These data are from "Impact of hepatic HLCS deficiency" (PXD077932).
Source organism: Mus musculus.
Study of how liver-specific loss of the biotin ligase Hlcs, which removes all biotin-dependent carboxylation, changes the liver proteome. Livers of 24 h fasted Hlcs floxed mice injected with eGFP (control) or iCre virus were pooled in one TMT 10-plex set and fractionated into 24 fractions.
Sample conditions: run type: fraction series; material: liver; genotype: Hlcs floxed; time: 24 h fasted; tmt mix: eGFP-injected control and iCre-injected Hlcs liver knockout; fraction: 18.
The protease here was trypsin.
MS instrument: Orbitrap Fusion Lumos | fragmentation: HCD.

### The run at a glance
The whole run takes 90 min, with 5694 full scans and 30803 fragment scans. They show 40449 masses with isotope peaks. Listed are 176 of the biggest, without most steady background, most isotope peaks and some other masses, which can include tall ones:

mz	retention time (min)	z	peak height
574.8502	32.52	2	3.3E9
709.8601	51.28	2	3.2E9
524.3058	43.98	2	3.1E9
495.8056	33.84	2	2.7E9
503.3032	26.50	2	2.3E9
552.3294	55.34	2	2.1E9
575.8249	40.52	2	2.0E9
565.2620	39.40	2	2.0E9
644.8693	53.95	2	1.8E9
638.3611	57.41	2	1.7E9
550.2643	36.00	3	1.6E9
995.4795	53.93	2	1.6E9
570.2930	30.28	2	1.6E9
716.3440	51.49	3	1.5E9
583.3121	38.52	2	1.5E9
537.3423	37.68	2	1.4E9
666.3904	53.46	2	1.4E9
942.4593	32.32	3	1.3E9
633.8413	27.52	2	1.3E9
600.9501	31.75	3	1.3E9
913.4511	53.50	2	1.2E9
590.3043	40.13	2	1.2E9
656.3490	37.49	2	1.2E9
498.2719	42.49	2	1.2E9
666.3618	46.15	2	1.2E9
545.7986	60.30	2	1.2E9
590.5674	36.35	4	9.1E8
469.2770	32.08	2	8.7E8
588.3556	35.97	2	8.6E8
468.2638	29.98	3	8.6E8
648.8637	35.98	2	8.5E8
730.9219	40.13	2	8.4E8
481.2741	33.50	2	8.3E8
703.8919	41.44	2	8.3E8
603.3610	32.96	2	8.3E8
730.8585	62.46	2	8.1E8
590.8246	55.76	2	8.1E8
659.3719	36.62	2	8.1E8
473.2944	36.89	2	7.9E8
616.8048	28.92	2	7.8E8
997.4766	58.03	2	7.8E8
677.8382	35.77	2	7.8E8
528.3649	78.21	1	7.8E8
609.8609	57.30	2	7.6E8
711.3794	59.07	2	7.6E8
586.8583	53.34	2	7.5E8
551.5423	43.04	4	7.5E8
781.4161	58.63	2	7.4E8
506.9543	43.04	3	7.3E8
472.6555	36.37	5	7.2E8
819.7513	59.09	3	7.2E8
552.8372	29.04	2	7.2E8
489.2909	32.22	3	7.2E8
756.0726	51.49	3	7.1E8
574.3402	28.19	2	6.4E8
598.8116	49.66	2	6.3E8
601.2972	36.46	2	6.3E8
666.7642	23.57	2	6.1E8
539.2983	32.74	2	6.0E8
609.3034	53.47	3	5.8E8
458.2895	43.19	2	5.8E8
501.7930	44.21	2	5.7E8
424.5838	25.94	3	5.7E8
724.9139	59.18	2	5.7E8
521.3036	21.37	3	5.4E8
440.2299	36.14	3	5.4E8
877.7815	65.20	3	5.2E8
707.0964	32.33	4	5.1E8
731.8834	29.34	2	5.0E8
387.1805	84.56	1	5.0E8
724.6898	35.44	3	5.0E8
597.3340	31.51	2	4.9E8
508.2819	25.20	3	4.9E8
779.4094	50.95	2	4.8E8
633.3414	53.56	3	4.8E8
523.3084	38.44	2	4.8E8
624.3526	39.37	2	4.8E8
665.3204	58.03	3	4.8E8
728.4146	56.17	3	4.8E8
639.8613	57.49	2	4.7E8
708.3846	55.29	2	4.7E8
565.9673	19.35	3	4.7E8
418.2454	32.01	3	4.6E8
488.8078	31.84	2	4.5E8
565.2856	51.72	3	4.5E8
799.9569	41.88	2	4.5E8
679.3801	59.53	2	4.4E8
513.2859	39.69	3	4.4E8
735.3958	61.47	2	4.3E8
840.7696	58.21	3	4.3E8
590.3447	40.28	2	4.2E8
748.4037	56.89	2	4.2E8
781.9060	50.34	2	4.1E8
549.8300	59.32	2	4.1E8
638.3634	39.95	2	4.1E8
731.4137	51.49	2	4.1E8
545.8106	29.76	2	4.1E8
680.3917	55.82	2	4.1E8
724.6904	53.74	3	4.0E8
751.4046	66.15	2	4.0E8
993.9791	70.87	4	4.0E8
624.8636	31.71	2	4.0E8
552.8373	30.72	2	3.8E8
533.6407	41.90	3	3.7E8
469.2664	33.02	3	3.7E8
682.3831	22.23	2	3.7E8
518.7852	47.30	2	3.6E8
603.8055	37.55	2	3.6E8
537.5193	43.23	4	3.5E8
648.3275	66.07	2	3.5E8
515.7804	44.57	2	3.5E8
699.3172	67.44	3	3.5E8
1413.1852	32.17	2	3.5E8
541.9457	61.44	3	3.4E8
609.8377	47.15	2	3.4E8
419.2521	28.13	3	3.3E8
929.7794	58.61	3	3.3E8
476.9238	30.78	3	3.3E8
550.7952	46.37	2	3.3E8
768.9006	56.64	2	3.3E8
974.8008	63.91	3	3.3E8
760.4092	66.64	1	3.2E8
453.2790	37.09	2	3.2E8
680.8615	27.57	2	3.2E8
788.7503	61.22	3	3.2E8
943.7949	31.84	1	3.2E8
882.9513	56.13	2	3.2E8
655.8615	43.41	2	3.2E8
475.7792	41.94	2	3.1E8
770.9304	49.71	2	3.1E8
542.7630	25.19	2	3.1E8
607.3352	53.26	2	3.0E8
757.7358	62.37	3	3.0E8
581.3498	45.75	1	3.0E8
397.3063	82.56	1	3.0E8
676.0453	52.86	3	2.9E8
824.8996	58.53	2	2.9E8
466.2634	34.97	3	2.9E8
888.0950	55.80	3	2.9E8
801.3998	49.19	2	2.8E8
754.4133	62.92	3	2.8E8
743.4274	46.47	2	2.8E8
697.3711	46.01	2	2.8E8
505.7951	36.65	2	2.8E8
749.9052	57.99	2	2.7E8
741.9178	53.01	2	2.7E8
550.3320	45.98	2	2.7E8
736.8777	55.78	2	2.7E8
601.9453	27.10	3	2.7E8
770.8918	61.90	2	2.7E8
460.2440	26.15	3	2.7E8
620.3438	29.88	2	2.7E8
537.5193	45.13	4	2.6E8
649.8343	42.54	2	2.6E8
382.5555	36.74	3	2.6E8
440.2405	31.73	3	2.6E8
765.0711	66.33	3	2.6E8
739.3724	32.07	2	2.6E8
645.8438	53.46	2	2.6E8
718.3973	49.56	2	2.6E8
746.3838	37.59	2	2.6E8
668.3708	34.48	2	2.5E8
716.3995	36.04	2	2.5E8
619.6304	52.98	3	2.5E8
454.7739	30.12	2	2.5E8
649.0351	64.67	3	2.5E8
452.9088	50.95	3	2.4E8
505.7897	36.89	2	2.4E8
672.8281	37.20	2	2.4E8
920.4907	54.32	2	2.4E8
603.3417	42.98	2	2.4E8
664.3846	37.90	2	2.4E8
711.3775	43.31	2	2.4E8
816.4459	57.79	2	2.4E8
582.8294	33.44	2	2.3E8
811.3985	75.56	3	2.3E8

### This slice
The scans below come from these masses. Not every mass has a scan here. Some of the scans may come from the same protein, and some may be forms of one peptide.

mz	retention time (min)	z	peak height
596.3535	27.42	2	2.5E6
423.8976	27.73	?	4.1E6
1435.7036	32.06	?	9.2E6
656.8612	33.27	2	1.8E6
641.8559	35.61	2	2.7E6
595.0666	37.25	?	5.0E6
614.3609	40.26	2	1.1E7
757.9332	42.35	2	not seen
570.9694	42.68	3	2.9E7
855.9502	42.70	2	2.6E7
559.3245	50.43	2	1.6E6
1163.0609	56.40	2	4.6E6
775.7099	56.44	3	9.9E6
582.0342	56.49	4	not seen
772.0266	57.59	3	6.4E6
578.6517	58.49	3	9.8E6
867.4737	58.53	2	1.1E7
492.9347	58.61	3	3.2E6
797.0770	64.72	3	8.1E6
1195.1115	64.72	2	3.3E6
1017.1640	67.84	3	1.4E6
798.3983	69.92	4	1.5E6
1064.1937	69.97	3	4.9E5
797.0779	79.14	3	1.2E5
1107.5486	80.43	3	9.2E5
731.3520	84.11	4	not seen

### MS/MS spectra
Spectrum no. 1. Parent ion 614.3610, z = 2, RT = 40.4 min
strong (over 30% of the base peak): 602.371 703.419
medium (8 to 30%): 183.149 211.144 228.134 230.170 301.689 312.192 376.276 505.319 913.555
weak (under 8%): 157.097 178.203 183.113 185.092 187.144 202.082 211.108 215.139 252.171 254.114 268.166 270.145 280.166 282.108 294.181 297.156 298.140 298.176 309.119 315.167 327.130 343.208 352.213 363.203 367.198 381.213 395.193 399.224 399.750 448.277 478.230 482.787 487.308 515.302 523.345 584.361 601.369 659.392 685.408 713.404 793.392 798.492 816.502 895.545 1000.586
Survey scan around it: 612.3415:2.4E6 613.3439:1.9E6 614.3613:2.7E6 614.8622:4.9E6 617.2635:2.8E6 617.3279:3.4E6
Best match: LNSPLTPEK[+229.1629]
Estimated confidence: very high, 99%
Could also be: none found
Labelled peaks:
376.276	y1
505.319	y2
602.371	y3
703.419	y4
352.213	y4^2+
816.502	y5
913.555	y6
1000.586	y7
228.134	b2
315.167	b3
487.308	y2-H2O
584.361	y3-H2O
685.408	y4-H2O
343.208	y4-H2O^2+
798.492	y5-H2O
399.750	y5-H2O^2+
895.545	y6-H2O
448.277	y6-H2O^2+
211.108	b2-NH3
297.156	b3-H2O
298.140	b3-NH3
395.193	b4-NH3
157.097	int. SP-CO
183.149	int. PL-CO
185.092	int. SP
187.144	int. LT-CO
202.082	int. NS
211.144	int. PL
215.139	int. LT
280.166	int. SPL-H2O
294.181	int. PLT-H2O
298.176	int. SPL
312.192	int. PLT
399.224	int. SPLT
230.170	intact tag

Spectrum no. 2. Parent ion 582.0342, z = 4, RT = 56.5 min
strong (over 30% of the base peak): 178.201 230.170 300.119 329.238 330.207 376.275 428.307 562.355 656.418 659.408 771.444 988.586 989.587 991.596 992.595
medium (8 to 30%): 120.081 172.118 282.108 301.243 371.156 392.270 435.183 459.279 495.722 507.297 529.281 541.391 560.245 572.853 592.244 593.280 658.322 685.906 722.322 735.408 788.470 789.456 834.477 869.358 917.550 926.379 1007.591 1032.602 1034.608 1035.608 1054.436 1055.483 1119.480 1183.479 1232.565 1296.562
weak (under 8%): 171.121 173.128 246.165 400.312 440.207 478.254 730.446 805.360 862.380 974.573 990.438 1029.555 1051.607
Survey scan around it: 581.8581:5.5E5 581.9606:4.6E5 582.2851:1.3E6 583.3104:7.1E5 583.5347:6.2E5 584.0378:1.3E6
Best match: [+229.1629]-TM[+15.9949]DEM[+15.9949]GQEIPSDAPWK[+229.1629]
Estimated confidence: very high, 99%
Could also be: none found
Labelled peaks:
376.275	y1
562.355	y2
659.408	y3
330.207	y3^2+
730.446	y4
1029.555	y7
478.254	b2
593.280	b3
722.322	b4
869.358	b5
926.379	b6
1054.436	b7
1183.479	b8
1296.562	b9
529.281	b3-CH4SO
658.322	b4-CH4SO
805.360	b5-CH4SO
862.380	b6-CH4SO
990.438	b7-CH4SO
1119.480	b8-CH4SO
1232.565	b9-CH4SO
282.108	int. PSD-H2O
300.119	int. PSD
371.156	int. PSDA
230.170	intact tag

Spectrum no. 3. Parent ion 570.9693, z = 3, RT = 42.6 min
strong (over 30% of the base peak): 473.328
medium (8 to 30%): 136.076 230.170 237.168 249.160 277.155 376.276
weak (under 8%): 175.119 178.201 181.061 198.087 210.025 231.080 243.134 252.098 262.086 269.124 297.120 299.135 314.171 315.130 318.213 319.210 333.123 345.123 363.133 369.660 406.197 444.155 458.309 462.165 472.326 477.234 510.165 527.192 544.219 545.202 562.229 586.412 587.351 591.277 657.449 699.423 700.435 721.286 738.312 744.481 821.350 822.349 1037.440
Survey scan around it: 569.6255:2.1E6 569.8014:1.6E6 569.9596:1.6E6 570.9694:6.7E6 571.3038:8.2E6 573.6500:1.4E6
Best match: YLEANM[+15.9949]TQSALPK[+229.1629]
Estimated confidence: very high, 99%
Could also be: none found
Labelled peaks:
376.276	y1
473.328	y2
237.168	y2^2+
586.412	y3
657.449	y4
744.481	y5
277.155	b2
406.197	b3
477.234	b4
591.277	b5
738.312	b6
721.286	b6-NH3
821.350	b7-H2O
249.160	a2
243.134	int. LE
262.086	int. NM[+15.9949]
297.120	int. EAN-H2O
314.171	int. LEA
315.130	int. EAN
333.123	int. ANM[+15.9949]
345.123	int. NM[+15.9949]T-H2O
363.133	int. NM[+15.9949]T
462.165	int. EANM[+15.9949]
136.076	immonium Y
230.170	intact tag

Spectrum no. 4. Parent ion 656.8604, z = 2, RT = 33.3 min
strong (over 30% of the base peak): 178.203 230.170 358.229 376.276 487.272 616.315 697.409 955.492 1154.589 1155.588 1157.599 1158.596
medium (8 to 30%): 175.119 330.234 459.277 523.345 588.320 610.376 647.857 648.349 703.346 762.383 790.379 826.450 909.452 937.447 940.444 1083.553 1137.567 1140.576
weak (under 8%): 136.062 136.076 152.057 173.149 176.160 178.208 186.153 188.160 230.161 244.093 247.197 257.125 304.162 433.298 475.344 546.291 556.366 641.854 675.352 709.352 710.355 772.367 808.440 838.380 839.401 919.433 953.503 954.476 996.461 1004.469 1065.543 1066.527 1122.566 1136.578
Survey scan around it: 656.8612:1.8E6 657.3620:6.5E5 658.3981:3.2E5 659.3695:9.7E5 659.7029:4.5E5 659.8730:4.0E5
Best match: [+229.1629]-QEESSFK[+229.1629]
Estimated confidence: very high, 99%
Could also be: none found
Labelled peaks:
376.276	y1
523.345	y2
610.376	y3
697.409	y4
826.450	y5
955.492	y6
358.229	b1
487.272	b2
616.315	b3
703.346	b4
790.379	b5
937.447	b6
808.440	y5-H2O
772.367	b5-H2O
919.433	b6-H2O
330.234	a1
459.277	a2
588.320	a3
675.352	a4
762.383	a5
909.452	a6
647.857	prec-H2O^2+
648.349	prec-NH3^2+
230.170	intact tag

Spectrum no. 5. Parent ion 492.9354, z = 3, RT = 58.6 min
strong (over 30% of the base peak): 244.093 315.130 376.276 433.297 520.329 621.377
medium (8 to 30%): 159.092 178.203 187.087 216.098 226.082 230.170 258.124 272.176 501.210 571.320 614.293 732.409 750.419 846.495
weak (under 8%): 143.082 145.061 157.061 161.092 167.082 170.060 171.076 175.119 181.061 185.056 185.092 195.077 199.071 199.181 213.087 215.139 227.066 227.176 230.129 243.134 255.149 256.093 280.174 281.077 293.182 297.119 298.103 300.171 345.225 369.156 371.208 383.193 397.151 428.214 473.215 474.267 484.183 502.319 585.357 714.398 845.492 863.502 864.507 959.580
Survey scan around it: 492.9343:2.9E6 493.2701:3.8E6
Best match: NEAWILETSGK[+229.1629]
Estimated confidence: very high, 99%
Could also be: none found
Labelled peaks:
376.276	y1
433.297	y2
520.329	y3
621.377	y4
750.419	y5
863.502	y6
244.093	b2
315.130	b3
501.210	b4
614.293	b5
502.319	y3-H2O
732.409	y5-H2O
845.492	y6-H2O
226.082	b2-H2O
227.066	b2-NH3
297.119	b3-H2O
298.103	b3-NH3
484.183	b4-NH3
216.098	a2
473.215	a4
145.061	int. SG
199.181	int. IL-CO
215.139	int. LE-CO
227.176	int. IL
230.129	int. AW-CO
243.134	int. LE
258.124	int. AW
272.176	int. WI-CO
300.171	int. WI
371.208	int. AWI
159.092	immonium W
230.170	intact tag
864.507	y6 isotope

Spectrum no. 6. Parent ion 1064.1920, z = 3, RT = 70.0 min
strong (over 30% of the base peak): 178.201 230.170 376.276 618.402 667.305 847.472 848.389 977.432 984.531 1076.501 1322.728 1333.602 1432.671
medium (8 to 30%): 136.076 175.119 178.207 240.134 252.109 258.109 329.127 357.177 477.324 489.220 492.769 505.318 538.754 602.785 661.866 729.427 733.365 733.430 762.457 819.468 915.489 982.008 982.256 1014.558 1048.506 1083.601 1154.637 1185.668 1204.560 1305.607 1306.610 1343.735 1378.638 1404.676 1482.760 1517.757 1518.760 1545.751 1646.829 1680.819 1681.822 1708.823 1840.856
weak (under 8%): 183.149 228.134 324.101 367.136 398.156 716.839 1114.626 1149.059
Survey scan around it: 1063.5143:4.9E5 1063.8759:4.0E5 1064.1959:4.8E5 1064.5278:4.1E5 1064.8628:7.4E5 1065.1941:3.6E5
Best match: NSDRLFDEVQEVIYC[+57.0215]PAAVHNDLEK[+229.1629]
Estimated confidence: very high, 99%
Could also be: none found
Labelled peaks:
376.276	y1
505.318	y2
618.402	y3
733.430	y4
847.472	y5
984.531	y6
492.769	y6^2+
1083.601	y7
1154.637	y8
1322.728	y10
661.866	y10^2+
1482.760	y11
733.365	b6
848.389	b7
977.432	b8
489.220	b8^2+
1076.501	b9
538.754	b9^2+
1204.560	b10
602.785	b10^2+
1333.602	b11
667.305	b11^2+
1432.671	b12
716.839	b12^2+
1545.751	b13
1708.823	b14
1048.506	a9
1305.607	a11
1404.676	a12
1517.757	a13
1680.819	a14
228.134	int. VQ
240.134	int. PAA
252.109	int. HN
258.109	int. QE
324.101	int. YC[+57.0215]
329.127	int. C[+57.0215]PA
357.177	int. EVQ
367.136	int. HND
136.076	immonium Y
230.170	intact tag
1306.610	a11 isotope
1518.760	a13 isotope
1681.822	a14 isotope

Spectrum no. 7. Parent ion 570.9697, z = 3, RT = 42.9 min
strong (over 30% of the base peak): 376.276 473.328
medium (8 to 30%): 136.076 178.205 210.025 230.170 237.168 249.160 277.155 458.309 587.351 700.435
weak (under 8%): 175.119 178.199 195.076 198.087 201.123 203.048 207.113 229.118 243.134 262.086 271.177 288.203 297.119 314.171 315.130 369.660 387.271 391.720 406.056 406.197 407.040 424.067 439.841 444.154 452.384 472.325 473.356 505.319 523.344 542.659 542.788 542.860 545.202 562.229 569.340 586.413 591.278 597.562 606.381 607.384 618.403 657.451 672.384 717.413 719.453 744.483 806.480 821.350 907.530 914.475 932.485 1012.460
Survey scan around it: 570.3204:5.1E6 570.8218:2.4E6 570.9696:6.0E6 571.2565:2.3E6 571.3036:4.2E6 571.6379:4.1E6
Same precursor as scan 3 and at about the same time. The peaks in common include that scan's b3, b5, y1, y2, y2^2+, y3, y4 and y5.
Best match: YLEANM[+15.9949]TQSALPK[+229.1629]
Estimated confidence: very high, 99%
Could also be: none found
Labelled peaks:
376.276	y1
473.328	y2
237.168	y2^2+
586.413	y3
657.451	y4
744.483	y5
277.155	b2
406.197	b3
591.278	b5
821.350	b7-H2O
249.160	a2
243.134	int. LE
262.086	int. NM[+15.9949]
297.119	int. EAN-H2O
314.171	int. LEA
315.130	int. EAN
136.076	immonium Y
230.170	intact tag

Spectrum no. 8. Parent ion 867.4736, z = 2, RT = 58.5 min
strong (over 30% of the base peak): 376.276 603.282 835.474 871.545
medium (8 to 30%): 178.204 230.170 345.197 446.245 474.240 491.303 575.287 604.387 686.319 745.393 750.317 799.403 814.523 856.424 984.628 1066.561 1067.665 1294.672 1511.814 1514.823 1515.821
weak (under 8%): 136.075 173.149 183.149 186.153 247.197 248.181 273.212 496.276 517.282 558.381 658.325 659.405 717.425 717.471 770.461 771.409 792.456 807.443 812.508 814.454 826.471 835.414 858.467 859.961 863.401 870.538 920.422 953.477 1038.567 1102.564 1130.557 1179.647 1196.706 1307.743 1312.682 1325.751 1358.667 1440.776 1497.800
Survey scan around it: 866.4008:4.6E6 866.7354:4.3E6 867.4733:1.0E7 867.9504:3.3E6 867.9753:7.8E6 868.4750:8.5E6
Best match: [+229.1629]-DEEM[+15.9949]IGPILDK[+229.1629]
Estimated confidence: very high, 99%
Could also be: none found
Labelled peaks:
376.276	y1
491.303	y2
604.387	y3
717.471	y4
814.523	y5
871.545	y6
984.628	y7
345.197	b1
474.240	b2
603.282	b3
750.317	b4
863.401	b5
920.422	b6
1130.557	b8
1358.667	b10
1067.665	y8-CH4SO
1196.706	y9-CH4SO
1325.751	y10-CH4SO
686.319	b4-CH4SO
799.403	b5-CH4SO
856.424	b6-CH4SO
953.477	b7-CH4SO
1066.561	b8-CH4SO
1179.647	b9-CH4SO
1294.672	b10-CH4SO
446.245	a2
575.287	a3
1102.564	a8
835.474	prec-CH4SO^2+
858.467	prec-H2O^2+
230.170	intact tag

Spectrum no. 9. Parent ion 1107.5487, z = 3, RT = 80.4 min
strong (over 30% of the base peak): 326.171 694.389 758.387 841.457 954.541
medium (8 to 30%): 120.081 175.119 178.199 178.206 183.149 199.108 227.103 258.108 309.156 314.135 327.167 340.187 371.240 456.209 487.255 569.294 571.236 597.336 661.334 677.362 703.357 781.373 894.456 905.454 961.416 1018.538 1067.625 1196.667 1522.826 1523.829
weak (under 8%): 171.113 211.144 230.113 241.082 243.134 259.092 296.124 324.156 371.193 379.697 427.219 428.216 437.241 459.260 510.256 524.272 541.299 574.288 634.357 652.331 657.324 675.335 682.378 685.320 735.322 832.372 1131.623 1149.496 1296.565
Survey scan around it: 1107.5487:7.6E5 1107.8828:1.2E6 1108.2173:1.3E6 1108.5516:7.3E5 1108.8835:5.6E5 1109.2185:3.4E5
Best match: TSPELFSEEEFLPLDPTQELIFPPELM[+15.9949]R
Estimated confidence: high, 85%
Could also be: none found
Labelled peaks:
175.119	y1
661.334	y5
758.387	y6
379.697	y6^2+
905.454	y7
1018.538	y8
1131.623	y9
675.335	b6
1149.496	b10
1296.565	b11
371.240	y3-CH4SO
597.336	y5-CH4SO
694.389	y6-CH4SO
841.457	y7-CH4SO
954.541	y8-CH4SO
1067.625	y9-CH4SO
1196.667	y10-CH4SO
1522.826	y13-CH4SO
510.256	b5-H2O
657.324	b6-H2O
120.081	immonium F
1523.829	y13-CH4SO isotope

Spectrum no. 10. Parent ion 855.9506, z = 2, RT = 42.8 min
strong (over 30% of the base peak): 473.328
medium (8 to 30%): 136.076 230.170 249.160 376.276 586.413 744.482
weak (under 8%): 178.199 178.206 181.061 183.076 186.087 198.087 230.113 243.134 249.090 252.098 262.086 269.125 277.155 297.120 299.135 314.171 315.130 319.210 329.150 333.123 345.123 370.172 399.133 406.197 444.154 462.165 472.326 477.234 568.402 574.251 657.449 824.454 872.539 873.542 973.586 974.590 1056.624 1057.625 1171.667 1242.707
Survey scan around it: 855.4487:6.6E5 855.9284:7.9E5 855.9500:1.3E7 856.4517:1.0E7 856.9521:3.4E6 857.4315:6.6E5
Same neutral mass as scan 3, at another charge and at about the same time. Shared peaks include scan 3's b2, b3, b4, y1, y2, y3, y4 and y5.
Best match: YLEANM[+15.9949]TQSALPK[+229.1629]
Estimated confidence: very high, 99%
Could also be: none found
Labelled peaks:
376.276	y1
473.328	y2
586.413	y3
657.449	y4
744.482	y5
872.539	y6
973.586	y7
277.155	b2
406.197	b3
477.234	b4
568.402	y3-H2O
1056.624	y8-CH4SO
574.251	b5-NH3
249.160	a2
186.087	int. AN
230.113	int. TQ
243.134	int. LE
249.090	int. M[+15.9949]T
262.086	int. NM[+15.9949]
297.120	int. EAN-H2O
314.171	int. LEA
315.130	int. EAN
333.123	int. ANM[+15.9949]
462.165	int. EANM[+15.9949]
136.076	immonium Y
230.170	intact tag
873.542	y6 isotope
974.590	y7 isotope

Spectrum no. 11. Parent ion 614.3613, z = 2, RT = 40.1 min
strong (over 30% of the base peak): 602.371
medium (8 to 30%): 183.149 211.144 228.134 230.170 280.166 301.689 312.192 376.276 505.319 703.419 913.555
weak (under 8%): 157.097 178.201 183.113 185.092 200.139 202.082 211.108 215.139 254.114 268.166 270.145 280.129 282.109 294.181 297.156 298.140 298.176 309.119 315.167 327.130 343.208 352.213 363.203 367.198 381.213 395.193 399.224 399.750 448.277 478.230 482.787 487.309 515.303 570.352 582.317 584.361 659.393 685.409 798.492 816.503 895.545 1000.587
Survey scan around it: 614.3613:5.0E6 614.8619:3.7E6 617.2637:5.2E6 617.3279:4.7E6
Same precursor as scan 1 and at about the same time. Shared peaks include that scan's y1, y2, y3, y4, y4^2+, y5, y6 and y7.
Best match: LNSPLTPEK[+229.1629]
Estimated confidence: very high, 99%
Could also be: none found
Labelled peaks:
376.276	y1
505.319	y2
602.371	y3
703.419	y4
352.213	y4^2+
816.503	y5
913.555	y6
1000.587	y7
228.134	b2
315.167	b3
487.309	y2-H2O
584.361	y3-H2O
685.409	y4-H2O
343.208	y4-H2O^2+
798.492	y5-H2O
399.750	y5-H2O^2+
895.545	y6-H2O
448.277	y6-H2O^2+
211.108	b2-NH3
297.156	b3-H2O
298.140	b3-NH3
395.193	b4-NH3
200.139	a2
157.097	int. SP-CO
183.149	int. PL-CO
185.092	int. SP
202.082	int. NS
211.144	int. PL
215.139	int. LT
280.166	int. SPL-H2O
294.181	int. PLT-H2O
298.176	int. SPL
312.192	int. PLT
399.224	int. SPLT
230.170	intact tag

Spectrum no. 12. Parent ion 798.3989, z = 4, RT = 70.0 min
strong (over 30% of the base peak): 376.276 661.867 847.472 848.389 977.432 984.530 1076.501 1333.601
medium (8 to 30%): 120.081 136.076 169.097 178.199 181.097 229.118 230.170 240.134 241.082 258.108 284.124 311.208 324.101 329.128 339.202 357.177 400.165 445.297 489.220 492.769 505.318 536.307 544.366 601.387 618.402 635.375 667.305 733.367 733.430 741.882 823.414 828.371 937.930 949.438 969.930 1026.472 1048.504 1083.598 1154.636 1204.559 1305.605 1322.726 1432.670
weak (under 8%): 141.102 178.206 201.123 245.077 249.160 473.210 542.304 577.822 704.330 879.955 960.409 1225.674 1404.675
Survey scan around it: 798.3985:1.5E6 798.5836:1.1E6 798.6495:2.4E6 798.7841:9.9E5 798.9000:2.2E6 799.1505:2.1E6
The same neutral mass as scan 6, at another charge and at about the same time. Shared peaks include scan 6's y4, y5, y6, y6^2+, y7, y8, y10 and y10^2+.
Best match: NSDRLFDEVQEVIYC[+57.0215]PAAVHNDLEK[+229.1629]
Estimated confidence: very high, 99%
Could also be: none found
Labelled peaks:
376.276	y1
505.318	y2
618.402	y3
733.430	y4
847.472	y5
984.530	y6
492.769	y6^2+
1083.598	y7
542.304	y7^2+
1154.636	y8
577.822	y8^2+
1225.674	y9
1322.726	y10
661.867	y10^2+
741.882	y11^2+
823.414	y12^2+
879.955	y13^2+
473.210	b4
733.367	b6
848.389	b7
977.432	b8
489.220	b8^2+
1076.501	b9
1204.559	b10
1333.601	b11
667.305	b11^2+
1432.670	b12
960.409	b8-NH3
949.438	a8
1048.504	a9
1305.605	a11
1404.675	a12
141.102	int. PA-CO
169.097	int. PA
201.123	int. EV-CO
229.118	int. EV
240.134	int. PAA
245.077	int. DE
258.108	int. QE
324.101	int. YC[+57.0215]
329.128	int. C[+57.0215]PA
339.202	int. PAAV
357.177	int. EVQ
400.165	int. C[+57.0215]PAA
120.081	immonium F
136.076	immonium Y
230.170	intact tag

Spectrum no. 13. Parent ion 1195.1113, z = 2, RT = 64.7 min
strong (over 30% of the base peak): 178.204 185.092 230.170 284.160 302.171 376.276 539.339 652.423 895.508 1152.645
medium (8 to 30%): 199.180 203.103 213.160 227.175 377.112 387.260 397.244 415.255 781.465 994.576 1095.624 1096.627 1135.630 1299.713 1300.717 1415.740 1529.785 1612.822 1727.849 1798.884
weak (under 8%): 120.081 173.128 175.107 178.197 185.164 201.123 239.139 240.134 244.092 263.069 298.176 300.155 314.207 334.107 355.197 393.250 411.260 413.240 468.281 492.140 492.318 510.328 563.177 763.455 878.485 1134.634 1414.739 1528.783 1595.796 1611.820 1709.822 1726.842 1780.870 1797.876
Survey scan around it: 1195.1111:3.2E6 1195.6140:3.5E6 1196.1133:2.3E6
Best match: TTVLLADM[+15.9949]NDFGTVNEIYK[+229.1629]
Estimated confidence: very high, 99%
Could also be: none found
Labelled peaks:
376.276	y1
539.339	y2
652.423	y3
781.465	y4
895.508	y5
994.576	y6
1095.624	y7
1152.645	y8
1299.713	y9
1414.739	y10
1528.783	y11
203.103	b2
302.171	b3
415.255	b4
763.455	y4-H2O
878.485	y5-NH3
1134.634	y8-H2O
1135.630	y8-NH3
1611.820	y12-CH4SO
1726.842	y13-CH4SO
1797.876	y14-CH4SO
185.092	b2-H2O
284.160	b3-H2O
397.244	b4-H2O
510.328	b5-H2O
175.107	a2
387.260	a4
173.128	int. TV-CO
185.164	int. VL-CO
199.180	int. LL-CO
201.123	int. TV
213.160	int. VL
227.175	int. LL
244.092	int. NE
263.069	int. DM[+15.9949]
300.155	int. LAD
314.207	int. TVL
334.107	int. ADM[+15.9949]
377.112	int. DM[+15.9949]N
413.240	int. LLAD
492.140	int. DM[+15.9949]ND
120.081	immonium F
230.170	intact tag
1096.627	y7 isotope
1300.717	y9 isotope
1415.740	y10 isotope
1727.849	y13-CH4SO isotope

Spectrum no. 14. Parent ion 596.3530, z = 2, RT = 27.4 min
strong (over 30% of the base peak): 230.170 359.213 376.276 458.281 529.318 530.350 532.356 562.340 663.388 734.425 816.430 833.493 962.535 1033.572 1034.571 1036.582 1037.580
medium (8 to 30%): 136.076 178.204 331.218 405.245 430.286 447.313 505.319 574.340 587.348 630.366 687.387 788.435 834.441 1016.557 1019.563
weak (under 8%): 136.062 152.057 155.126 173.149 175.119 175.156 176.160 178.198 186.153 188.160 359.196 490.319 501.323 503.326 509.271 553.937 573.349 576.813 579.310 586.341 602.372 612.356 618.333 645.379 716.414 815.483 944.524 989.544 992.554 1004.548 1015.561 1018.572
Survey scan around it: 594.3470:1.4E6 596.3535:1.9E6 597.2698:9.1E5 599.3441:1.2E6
Best match: [+229.1629]-EVATGEK[+229.1629]
Estimated confidence: very high, 99%
Could also be: none found
Labelled peaks:
376.276	y1
505.319	y2
562.340	y3
663.388	y4
734.425	y5
833.493	y6
359.213	b1
458.281	b2
529.318	b3
630.366	b4
687.387	b5
816.430	b6
645.379	y4-H2O
716.414	y5-H2O
815.483	y6-H2O
612.356	b4-H2O
331.218	a1
430.286	a2
501.323	a3
602.372	a4
788.435	a6
587.348	prec-H2O^2+
230.170	intact tag

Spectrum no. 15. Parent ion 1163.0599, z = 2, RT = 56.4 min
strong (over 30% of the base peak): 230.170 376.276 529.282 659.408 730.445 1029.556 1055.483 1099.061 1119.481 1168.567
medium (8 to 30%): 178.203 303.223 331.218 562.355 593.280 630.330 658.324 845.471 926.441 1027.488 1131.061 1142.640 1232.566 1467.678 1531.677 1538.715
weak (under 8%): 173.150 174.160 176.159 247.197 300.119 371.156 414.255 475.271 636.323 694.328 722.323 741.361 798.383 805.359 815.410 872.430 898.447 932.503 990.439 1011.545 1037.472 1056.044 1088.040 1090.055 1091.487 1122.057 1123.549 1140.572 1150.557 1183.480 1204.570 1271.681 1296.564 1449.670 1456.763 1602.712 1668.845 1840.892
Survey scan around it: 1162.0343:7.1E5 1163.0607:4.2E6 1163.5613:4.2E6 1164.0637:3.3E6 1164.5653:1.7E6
The same neutral mass as scan 2, in a different charge state and at about the same time. Shared peaks include scan 2's b4, b8, b9, y1, y2, y3, y4 and y7.
Best match: [+229.1629]-TM[+15.9949]DEM[+15.9949]GQEIPSDAPWK[+229.1629]
Estimated confidence: very high, 99%
Could also be: none found
Labelled peaks:
376.276	y1
562.355	y2
659.408	y3
730.445	y4
845.471	y5
932.503	y6
1029.556	y7
1142.640	y8
1271.681	y9
1456.763	y11
331.218	b1
593.280	b3
722.323	b4
1183.480	b8
1296.564	b9
1011.545	y7-H2O
1668.845	y13-CH4SO
414.255	b2-CH4SO
529.282	b3-CH4SO
658.324	b4-CH4SO
805.359	b5-CH4SO
990.439	b7-CH4SO
1119.481	b8-CH4SO
1232.566	b9-CH4SO
1531.677	b12-CH4SO
1602.712	b13-CH4SO
303.223	a1
694.328	a4
1131.061	prec-CH4SO^2+
300.119	int. PSD
371.156	int. PSDA
230.170	intact tag

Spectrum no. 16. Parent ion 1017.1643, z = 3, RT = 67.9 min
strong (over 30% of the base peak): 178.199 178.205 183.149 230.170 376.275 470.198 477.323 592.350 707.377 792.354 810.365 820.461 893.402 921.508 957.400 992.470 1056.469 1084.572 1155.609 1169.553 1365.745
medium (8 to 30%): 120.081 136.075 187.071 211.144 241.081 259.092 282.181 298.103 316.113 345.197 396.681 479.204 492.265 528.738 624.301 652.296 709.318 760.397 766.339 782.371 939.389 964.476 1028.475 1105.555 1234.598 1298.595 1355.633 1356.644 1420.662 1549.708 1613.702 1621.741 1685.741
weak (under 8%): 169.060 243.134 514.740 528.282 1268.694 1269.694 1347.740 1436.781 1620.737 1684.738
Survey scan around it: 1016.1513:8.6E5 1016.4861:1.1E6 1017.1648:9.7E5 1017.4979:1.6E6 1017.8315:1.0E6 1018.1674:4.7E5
Best match: [+229.1629]-DFC[+57.0215]GTM[+15.9949]VIEGEEAPIAYTLDDTK[+229.1629]
Estimated confidence: very high, 99%
Could also be: none found
Labelled peaks:
376.275	y1
477.323	y2
592.350	y3
707.377	y4
820.461	y5
921.508	y6
1084.572	y7
1155.609	y8
1268.694	y9
1365.745	y10
1436.781	y11
345.197	b1
492.265	b2
652.296	b3
709.318	b4
810.365	b5
957.400	b6
1056.469	b7
1169.553	b8
1298.595	b9
1613.702	b12
1684.738	b13
1347.740	y10-H2O
792.354	b5-H2O
893.402	b6-CH4SO
939.389	b6-H2O
992.470	b7-CH4SO
1105.555	b8-CH4SO
1234.598	b9-CH4SO
1420.662	b11-CH4SO
1549.708	b12-CH4SO
1620.737	b13-CH4SO
624.301	a3
782.371	a5
1028.475	a7
169.060	int. EG-H2O
183.149	int. PI-CO
187.071	int. EG
211.144	int. PI
241.081	int. EE-H2O
243.134	int. IE
259.092	int. EE
282.181	int. API
298.103	int. EGE-H2O
316.113	int. EGE
120.081	immonium F
136.075	immonium Y
230.170	intact tag
1269.694	y9 isotope
1621.741	b13-CH4SO isotope
1685.741	b13 isotope

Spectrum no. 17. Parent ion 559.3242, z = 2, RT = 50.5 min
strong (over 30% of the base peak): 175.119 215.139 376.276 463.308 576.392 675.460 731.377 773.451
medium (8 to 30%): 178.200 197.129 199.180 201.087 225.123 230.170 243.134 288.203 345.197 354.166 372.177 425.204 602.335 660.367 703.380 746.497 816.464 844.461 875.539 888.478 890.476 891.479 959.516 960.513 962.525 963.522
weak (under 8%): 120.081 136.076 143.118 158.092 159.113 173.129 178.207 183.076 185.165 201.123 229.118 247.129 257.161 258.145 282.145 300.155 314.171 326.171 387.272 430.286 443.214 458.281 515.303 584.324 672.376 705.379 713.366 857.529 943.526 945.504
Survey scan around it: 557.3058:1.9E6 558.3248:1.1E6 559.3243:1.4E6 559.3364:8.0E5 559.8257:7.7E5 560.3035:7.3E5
Best match: [+229.1629]-DLGSELVR
Estimated confidence: very high, 99%
Could also be: none found
Labelled peaks:
175.119	y1
387.272	y3
660.367	y6
773.451	y7
345.197	b1
458.281	b2
515.303	b3
602.335	b4
731.377	b5
844.461	b6
943.526	b7
158.092	y1-NH3
257.161	y2-NH3
584.324	b4-H2O
713.366	b5-H2O
430.286	a2
703.380	a5
816.464	a6
258.145	int. LGS
230.170	intact tag

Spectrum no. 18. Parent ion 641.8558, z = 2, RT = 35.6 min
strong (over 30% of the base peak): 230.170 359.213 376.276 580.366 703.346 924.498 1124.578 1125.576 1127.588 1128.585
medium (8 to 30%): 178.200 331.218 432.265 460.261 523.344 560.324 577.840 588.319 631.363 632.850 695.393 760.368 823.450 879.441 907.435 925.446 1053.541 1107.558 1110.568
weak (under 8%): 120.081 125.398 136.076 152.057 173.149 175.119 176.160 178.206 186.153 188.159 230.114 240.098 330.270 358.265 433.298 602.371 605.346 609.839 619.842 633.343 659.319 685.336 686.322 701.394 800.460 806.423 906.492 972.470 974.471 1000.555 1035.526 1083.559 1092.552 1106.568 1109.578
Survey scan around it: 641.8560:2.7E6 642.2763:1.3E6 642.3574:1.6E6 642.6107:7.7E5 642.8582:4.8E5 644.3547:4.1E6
Best match: [+229.1629]-ETQDGFK[+229.1629]
Estimated confidence: very high, 99%
Could also be: none found
Labelled peaks:
376.276	y1
523.344	y2
580.366	y3
695.393	y4
823.450	y5
924.498	y6
359.213	b1
460.261	b2
588.319	b3
703.346	b4
760.368	b5
907.435	b6
358.265	y1-H2O
806.423	y5-NH3
906.492	y6-H2O
685.336	b4-H2O
686.322	b4-NH3
331.218	a1
432.265	a2
560.324	a3
879.441	a6
632.850	prec-H2O^2+
633.343	prec-NH3^2+
230.114	int. TQ
120.081	immonium F
230.170	intact tag

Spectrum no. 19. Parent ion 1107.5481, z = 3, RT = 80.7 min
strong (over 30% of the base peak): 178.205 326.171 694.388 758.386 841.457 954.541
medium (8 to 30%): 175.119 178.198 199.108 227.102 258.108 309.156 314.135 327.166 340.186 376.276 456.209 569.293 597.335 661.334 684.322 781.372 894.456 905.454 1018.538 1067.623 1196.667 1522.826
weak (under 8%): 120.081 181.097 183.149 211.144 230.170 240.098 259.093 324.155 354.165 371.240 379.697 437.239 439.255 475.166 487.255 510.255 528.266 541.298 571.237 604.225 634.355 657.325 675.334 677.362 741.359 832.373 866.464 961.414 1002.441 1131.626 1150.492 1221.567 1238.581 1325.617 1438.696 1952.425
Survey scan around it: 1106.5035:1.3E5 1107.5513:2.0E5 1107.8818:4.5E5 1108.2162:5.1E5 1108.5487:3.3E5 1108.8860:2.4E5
Same precursor as scan 9 and at about the same time. Recurring here: that scan's b6, y1, y5, y6, y6^2+, y7, y8 and y9.
Best match: TSPELFSEEEFLPLDPTQELIFPPELM[+15.9949]R
Estimated confidence: high, 85%
Could also be: none found
Labelled peaks:
175.119	y1
661.334	y5
758.386	y6
379.697	y6^2+
905.454	y7
1018.538	y8
1131.626	y9
528.266	b5
675.334	b6
371.240	y3-CH4SO
597.335	y5-CH4SO
694.388	y6-CH4SO
741.359	y6-NH3
841.457	y7-CH4SO
954.541	y8-CH4SO
1067.623	y9-CH4SO
1196.667	y10-CH4SO
1522.826	y13-CH4SO
510.255	b5-H2O
657.325	b6-H2O
1002.441	b9-H2O
309.156	int. PTQ-H2O
314.135	int. SPE
324.155	int. PPE
326.171	int. PLD
327.166	int. PTQ
340.186	int. PEL
437.239	int. PPEL
439.255	int. LPLD
456.209	int. PTQE
475.166	int. SEEE
487.255	int. PELF
569.293	int. PTQEL
120.081	immonium F

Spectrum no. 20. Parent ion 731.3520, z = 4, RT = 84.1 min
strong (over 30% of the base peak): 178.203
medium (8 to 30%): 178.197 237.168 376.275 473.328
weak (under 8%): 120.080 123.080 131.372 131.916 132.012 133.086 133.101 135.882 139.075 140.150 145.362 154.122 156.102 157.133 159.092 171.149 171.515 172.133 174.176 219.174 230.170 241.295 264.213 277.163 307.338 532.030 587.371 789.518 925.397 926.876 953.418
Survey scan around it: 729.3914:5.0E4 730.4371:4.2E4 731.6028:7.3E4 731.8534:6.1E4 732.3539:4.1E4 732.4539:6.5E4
Best match: none found

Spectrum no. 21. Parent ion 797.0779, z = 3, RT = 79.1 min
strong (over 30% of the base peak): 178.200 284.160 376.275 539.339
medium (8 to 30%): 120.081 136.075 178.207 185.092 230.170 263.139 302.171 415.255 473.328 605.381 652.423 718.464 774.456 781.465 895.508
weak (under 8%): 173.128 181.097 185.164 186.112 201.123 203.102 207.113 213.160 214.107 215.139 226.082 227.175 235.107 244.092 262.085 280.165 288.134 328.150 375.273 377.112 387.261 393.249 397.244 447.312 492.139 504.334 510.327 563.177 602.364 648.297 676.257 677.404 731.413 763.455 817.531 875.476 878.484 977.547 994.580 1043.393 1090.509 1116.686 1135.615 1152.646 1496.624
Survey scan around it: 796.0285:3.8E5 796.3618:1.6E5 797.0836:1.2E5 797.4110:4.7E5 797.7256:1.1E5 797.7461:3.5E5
The same neutral mass as scan 13, at another charge, but 14 min later. Shared peaks include scan 13's b4, y1, y2, y3, y4, y5, y6 and y8.
Best match: TTVLLADM[+15.9949]NDFGTVNEIYK[+229.1629]
Estimated confidence: very high, 99%
Could also be: none found
Labelled peaks:
376.275	y1
539.339	y2
652.423	y3
781.465	y4
895.508	y5
994.580	y6
1152.646	y8
203.102	b2
302.171	b3
415.255	b4
1090.509	b10
763.455	y4-H2O
878.484	y5-NH3
977.547	y6-NH3
1135.615	y8-NH3
185.092	b2-H2O
284.160	b3-H2O
397.244	b4-H2O
510.327	b5-H2O
387.261	a4
173.128	int. TV-CO
185.164	int. VL-CO
201.123	int. TV
213.160	int. VL
226.082	int. NE-H2O
227.175	int. LL
244.092	int. NE
262.085	int. M[+15.9949]N
377.112	int. DM[+15.9949]N
492.139	int. DM[+15.9949]ND
120.081	immonium F
136.075	immonium Y
230.170	intact tag

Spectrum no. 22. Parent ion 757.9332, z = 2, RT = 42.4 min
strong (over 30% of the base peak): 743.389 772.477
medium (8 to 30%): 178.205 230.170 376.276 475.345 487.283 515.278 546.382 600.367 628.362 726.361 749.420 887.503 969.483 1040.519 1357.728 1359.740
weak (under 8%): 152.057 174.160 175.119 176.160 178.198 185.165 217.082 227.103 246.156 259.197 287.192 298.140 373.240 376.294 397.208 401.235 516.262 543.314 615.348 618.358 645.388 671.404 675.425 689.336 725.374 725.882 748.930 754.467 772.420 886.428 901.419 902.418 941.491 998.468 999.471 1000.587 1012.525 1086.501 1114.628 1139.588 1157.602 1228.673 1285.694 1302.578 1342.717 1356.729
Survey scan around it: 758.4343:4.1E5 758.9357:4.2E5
Best match: [+229.1629]-GNNIDPEAVK[+229.1629]
Estimated confidence: very high, 99%
Could also be: none found
Labelled peaks:
376.276	y1
475.345	y2
546.382	y3
675.425	y4
772.477	y5
887.503	y6
1000.587	y7
1114.628	y8
1228.673	y9
287.192	b1
401.235	b2
515.278	b3
628.362	b4
743.389	b5
969.483	b7
1040.519	b8
1139.588	b9
754.467	y5-H2O
725.374	b5-H2O
726.361	b5-NH3
259.197	a1
373.240	a2
487.283	a3
600.367	a4
941.491	a7
1012.525	a8
748.930	prec-H2O^2+
749.420	prec-NH3^2+
227.103	int. PE
298.140	int. PEA
397.208	int. PEAV
230.170	intact tag

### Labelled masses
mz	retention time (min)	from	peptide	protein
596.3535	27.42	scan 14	[+229.1629]-EVATGEK[+229.1629]	Ywhag
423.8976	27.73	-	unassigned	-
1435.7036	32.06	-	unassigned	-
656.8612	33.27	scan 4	[+229.1629]-QEESSFK[+229.1629]	Wnk1
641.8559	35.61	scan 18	[+229.1629]-ETQDGFK[+229.1629]	Met
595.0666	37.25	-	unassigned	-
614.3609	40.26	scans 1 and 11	LNSPLTPEK[+229.1629]	Aox1
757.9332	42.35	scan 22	[+229.1629]-GNNIDPEAVK[+229.1629]	Met
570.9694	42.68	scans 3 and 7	YLEANM[+15.9949]TQSALPK[+229.1629]	Ola1
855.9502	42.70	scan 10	YLEANM[+15.9949]TQSALPK[+229.1629]	Ola1
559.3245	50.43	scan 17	[+229.1629]-DLGSELVR	Met
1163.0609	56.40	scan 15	[+229.1629]-TM[+15.9949]DEM[+15.9949]GQEIPSDAPWK[+229.1629]	Maob
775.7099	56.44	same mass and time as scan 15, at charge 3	[+229.1629]-TM[+15.9949]DEM[+15.9949]GQEIPSDAPWK[+229.1629]	Maob
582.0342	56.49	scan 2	[+229.1629]-TM[+15.9949]DEM[+15.9949]GQEIPSDAPWK[+229.1629]	Maob
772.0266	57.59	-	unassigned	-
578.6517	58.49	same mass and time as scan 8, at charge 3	[+229.1629]-DEEM[+15.9949]IGPILDK[+229.1629]	Ola1
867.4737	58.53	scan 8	[+229.1629]-DEEM[+15.9949]IGPILDK[+229.1629]	Ola1
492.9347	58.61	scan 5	NEAWILETSGK[+229.1629]	Scrn3
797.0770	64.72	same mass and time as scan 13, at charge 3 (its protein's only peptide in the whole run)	TTVLLADM[+15.9949]NDFGTVNEIYK[+229.1629]	Rida (rests on one peptide)
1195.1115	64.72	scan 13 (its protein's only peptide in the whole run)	TTVLLADM[+15.9949]NDFGTVNEIYK[+229.1629]	Rida (rests on one peptide)
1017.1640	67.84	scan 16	[+229.1629]-DFC[+57.0215]GTM[+15.9949]VIEGEEAPIAYTLDDTK[+229.1629]	Maob
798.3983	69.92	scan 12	NSDRLFDEVQEVIYC[+57.0215]PAAVHNDLEK[+229.1629]	Scrn3
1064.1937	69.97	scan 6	NSDRLFDEVQEVIYC[+57.0215]PAAVHNDLEK[+229.1629]	Scrn3
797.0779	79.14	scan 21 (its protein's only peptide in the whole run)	TTVLLADM[+15.9949]NDFGTVNEIYK[+229.1629]	Rida (rests on one peptide)
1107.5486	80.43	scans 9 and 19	TSPELFSEEEFLPLDPTQELIFPPELM[+15.9949]R	Aox1
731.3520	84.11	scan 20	unassigned	-

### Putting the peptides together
- Scans 1, 9, 11 and 19: 2 peptides of Aldehyde oxidase 1 (Aox1, O54754). These scans cover residues 196-223 and 1297-1305 of its 1333 residues.
- Scans 2, 15 and 16: 2 peptides of Amine oxidase [flavin-containing] B (Maob, Q8BW75). These scans cover residues 121-136 and 310-332 of its 520 residues.
- Scans 3, 7, 8 and 10: 2 peptides of Obg-like ATPase 1 (Ola1, Q9CZ30). These scans cover residues 156-166 and 282-294 of its 396 residues.
- Scans 5, 6 and 12: 2 peptides of Secernin-3 (Scrn3, Q3TMH2). These scans cover residues 26-50 and 161-171 of its 418 residues.
- Scans 17, 18 and 22: 3 peptides of Hepatocyte growth factor receptor (Met, P16056). These scans cover residues 220-226, 861-870 and 961-968 of its 1379 residues.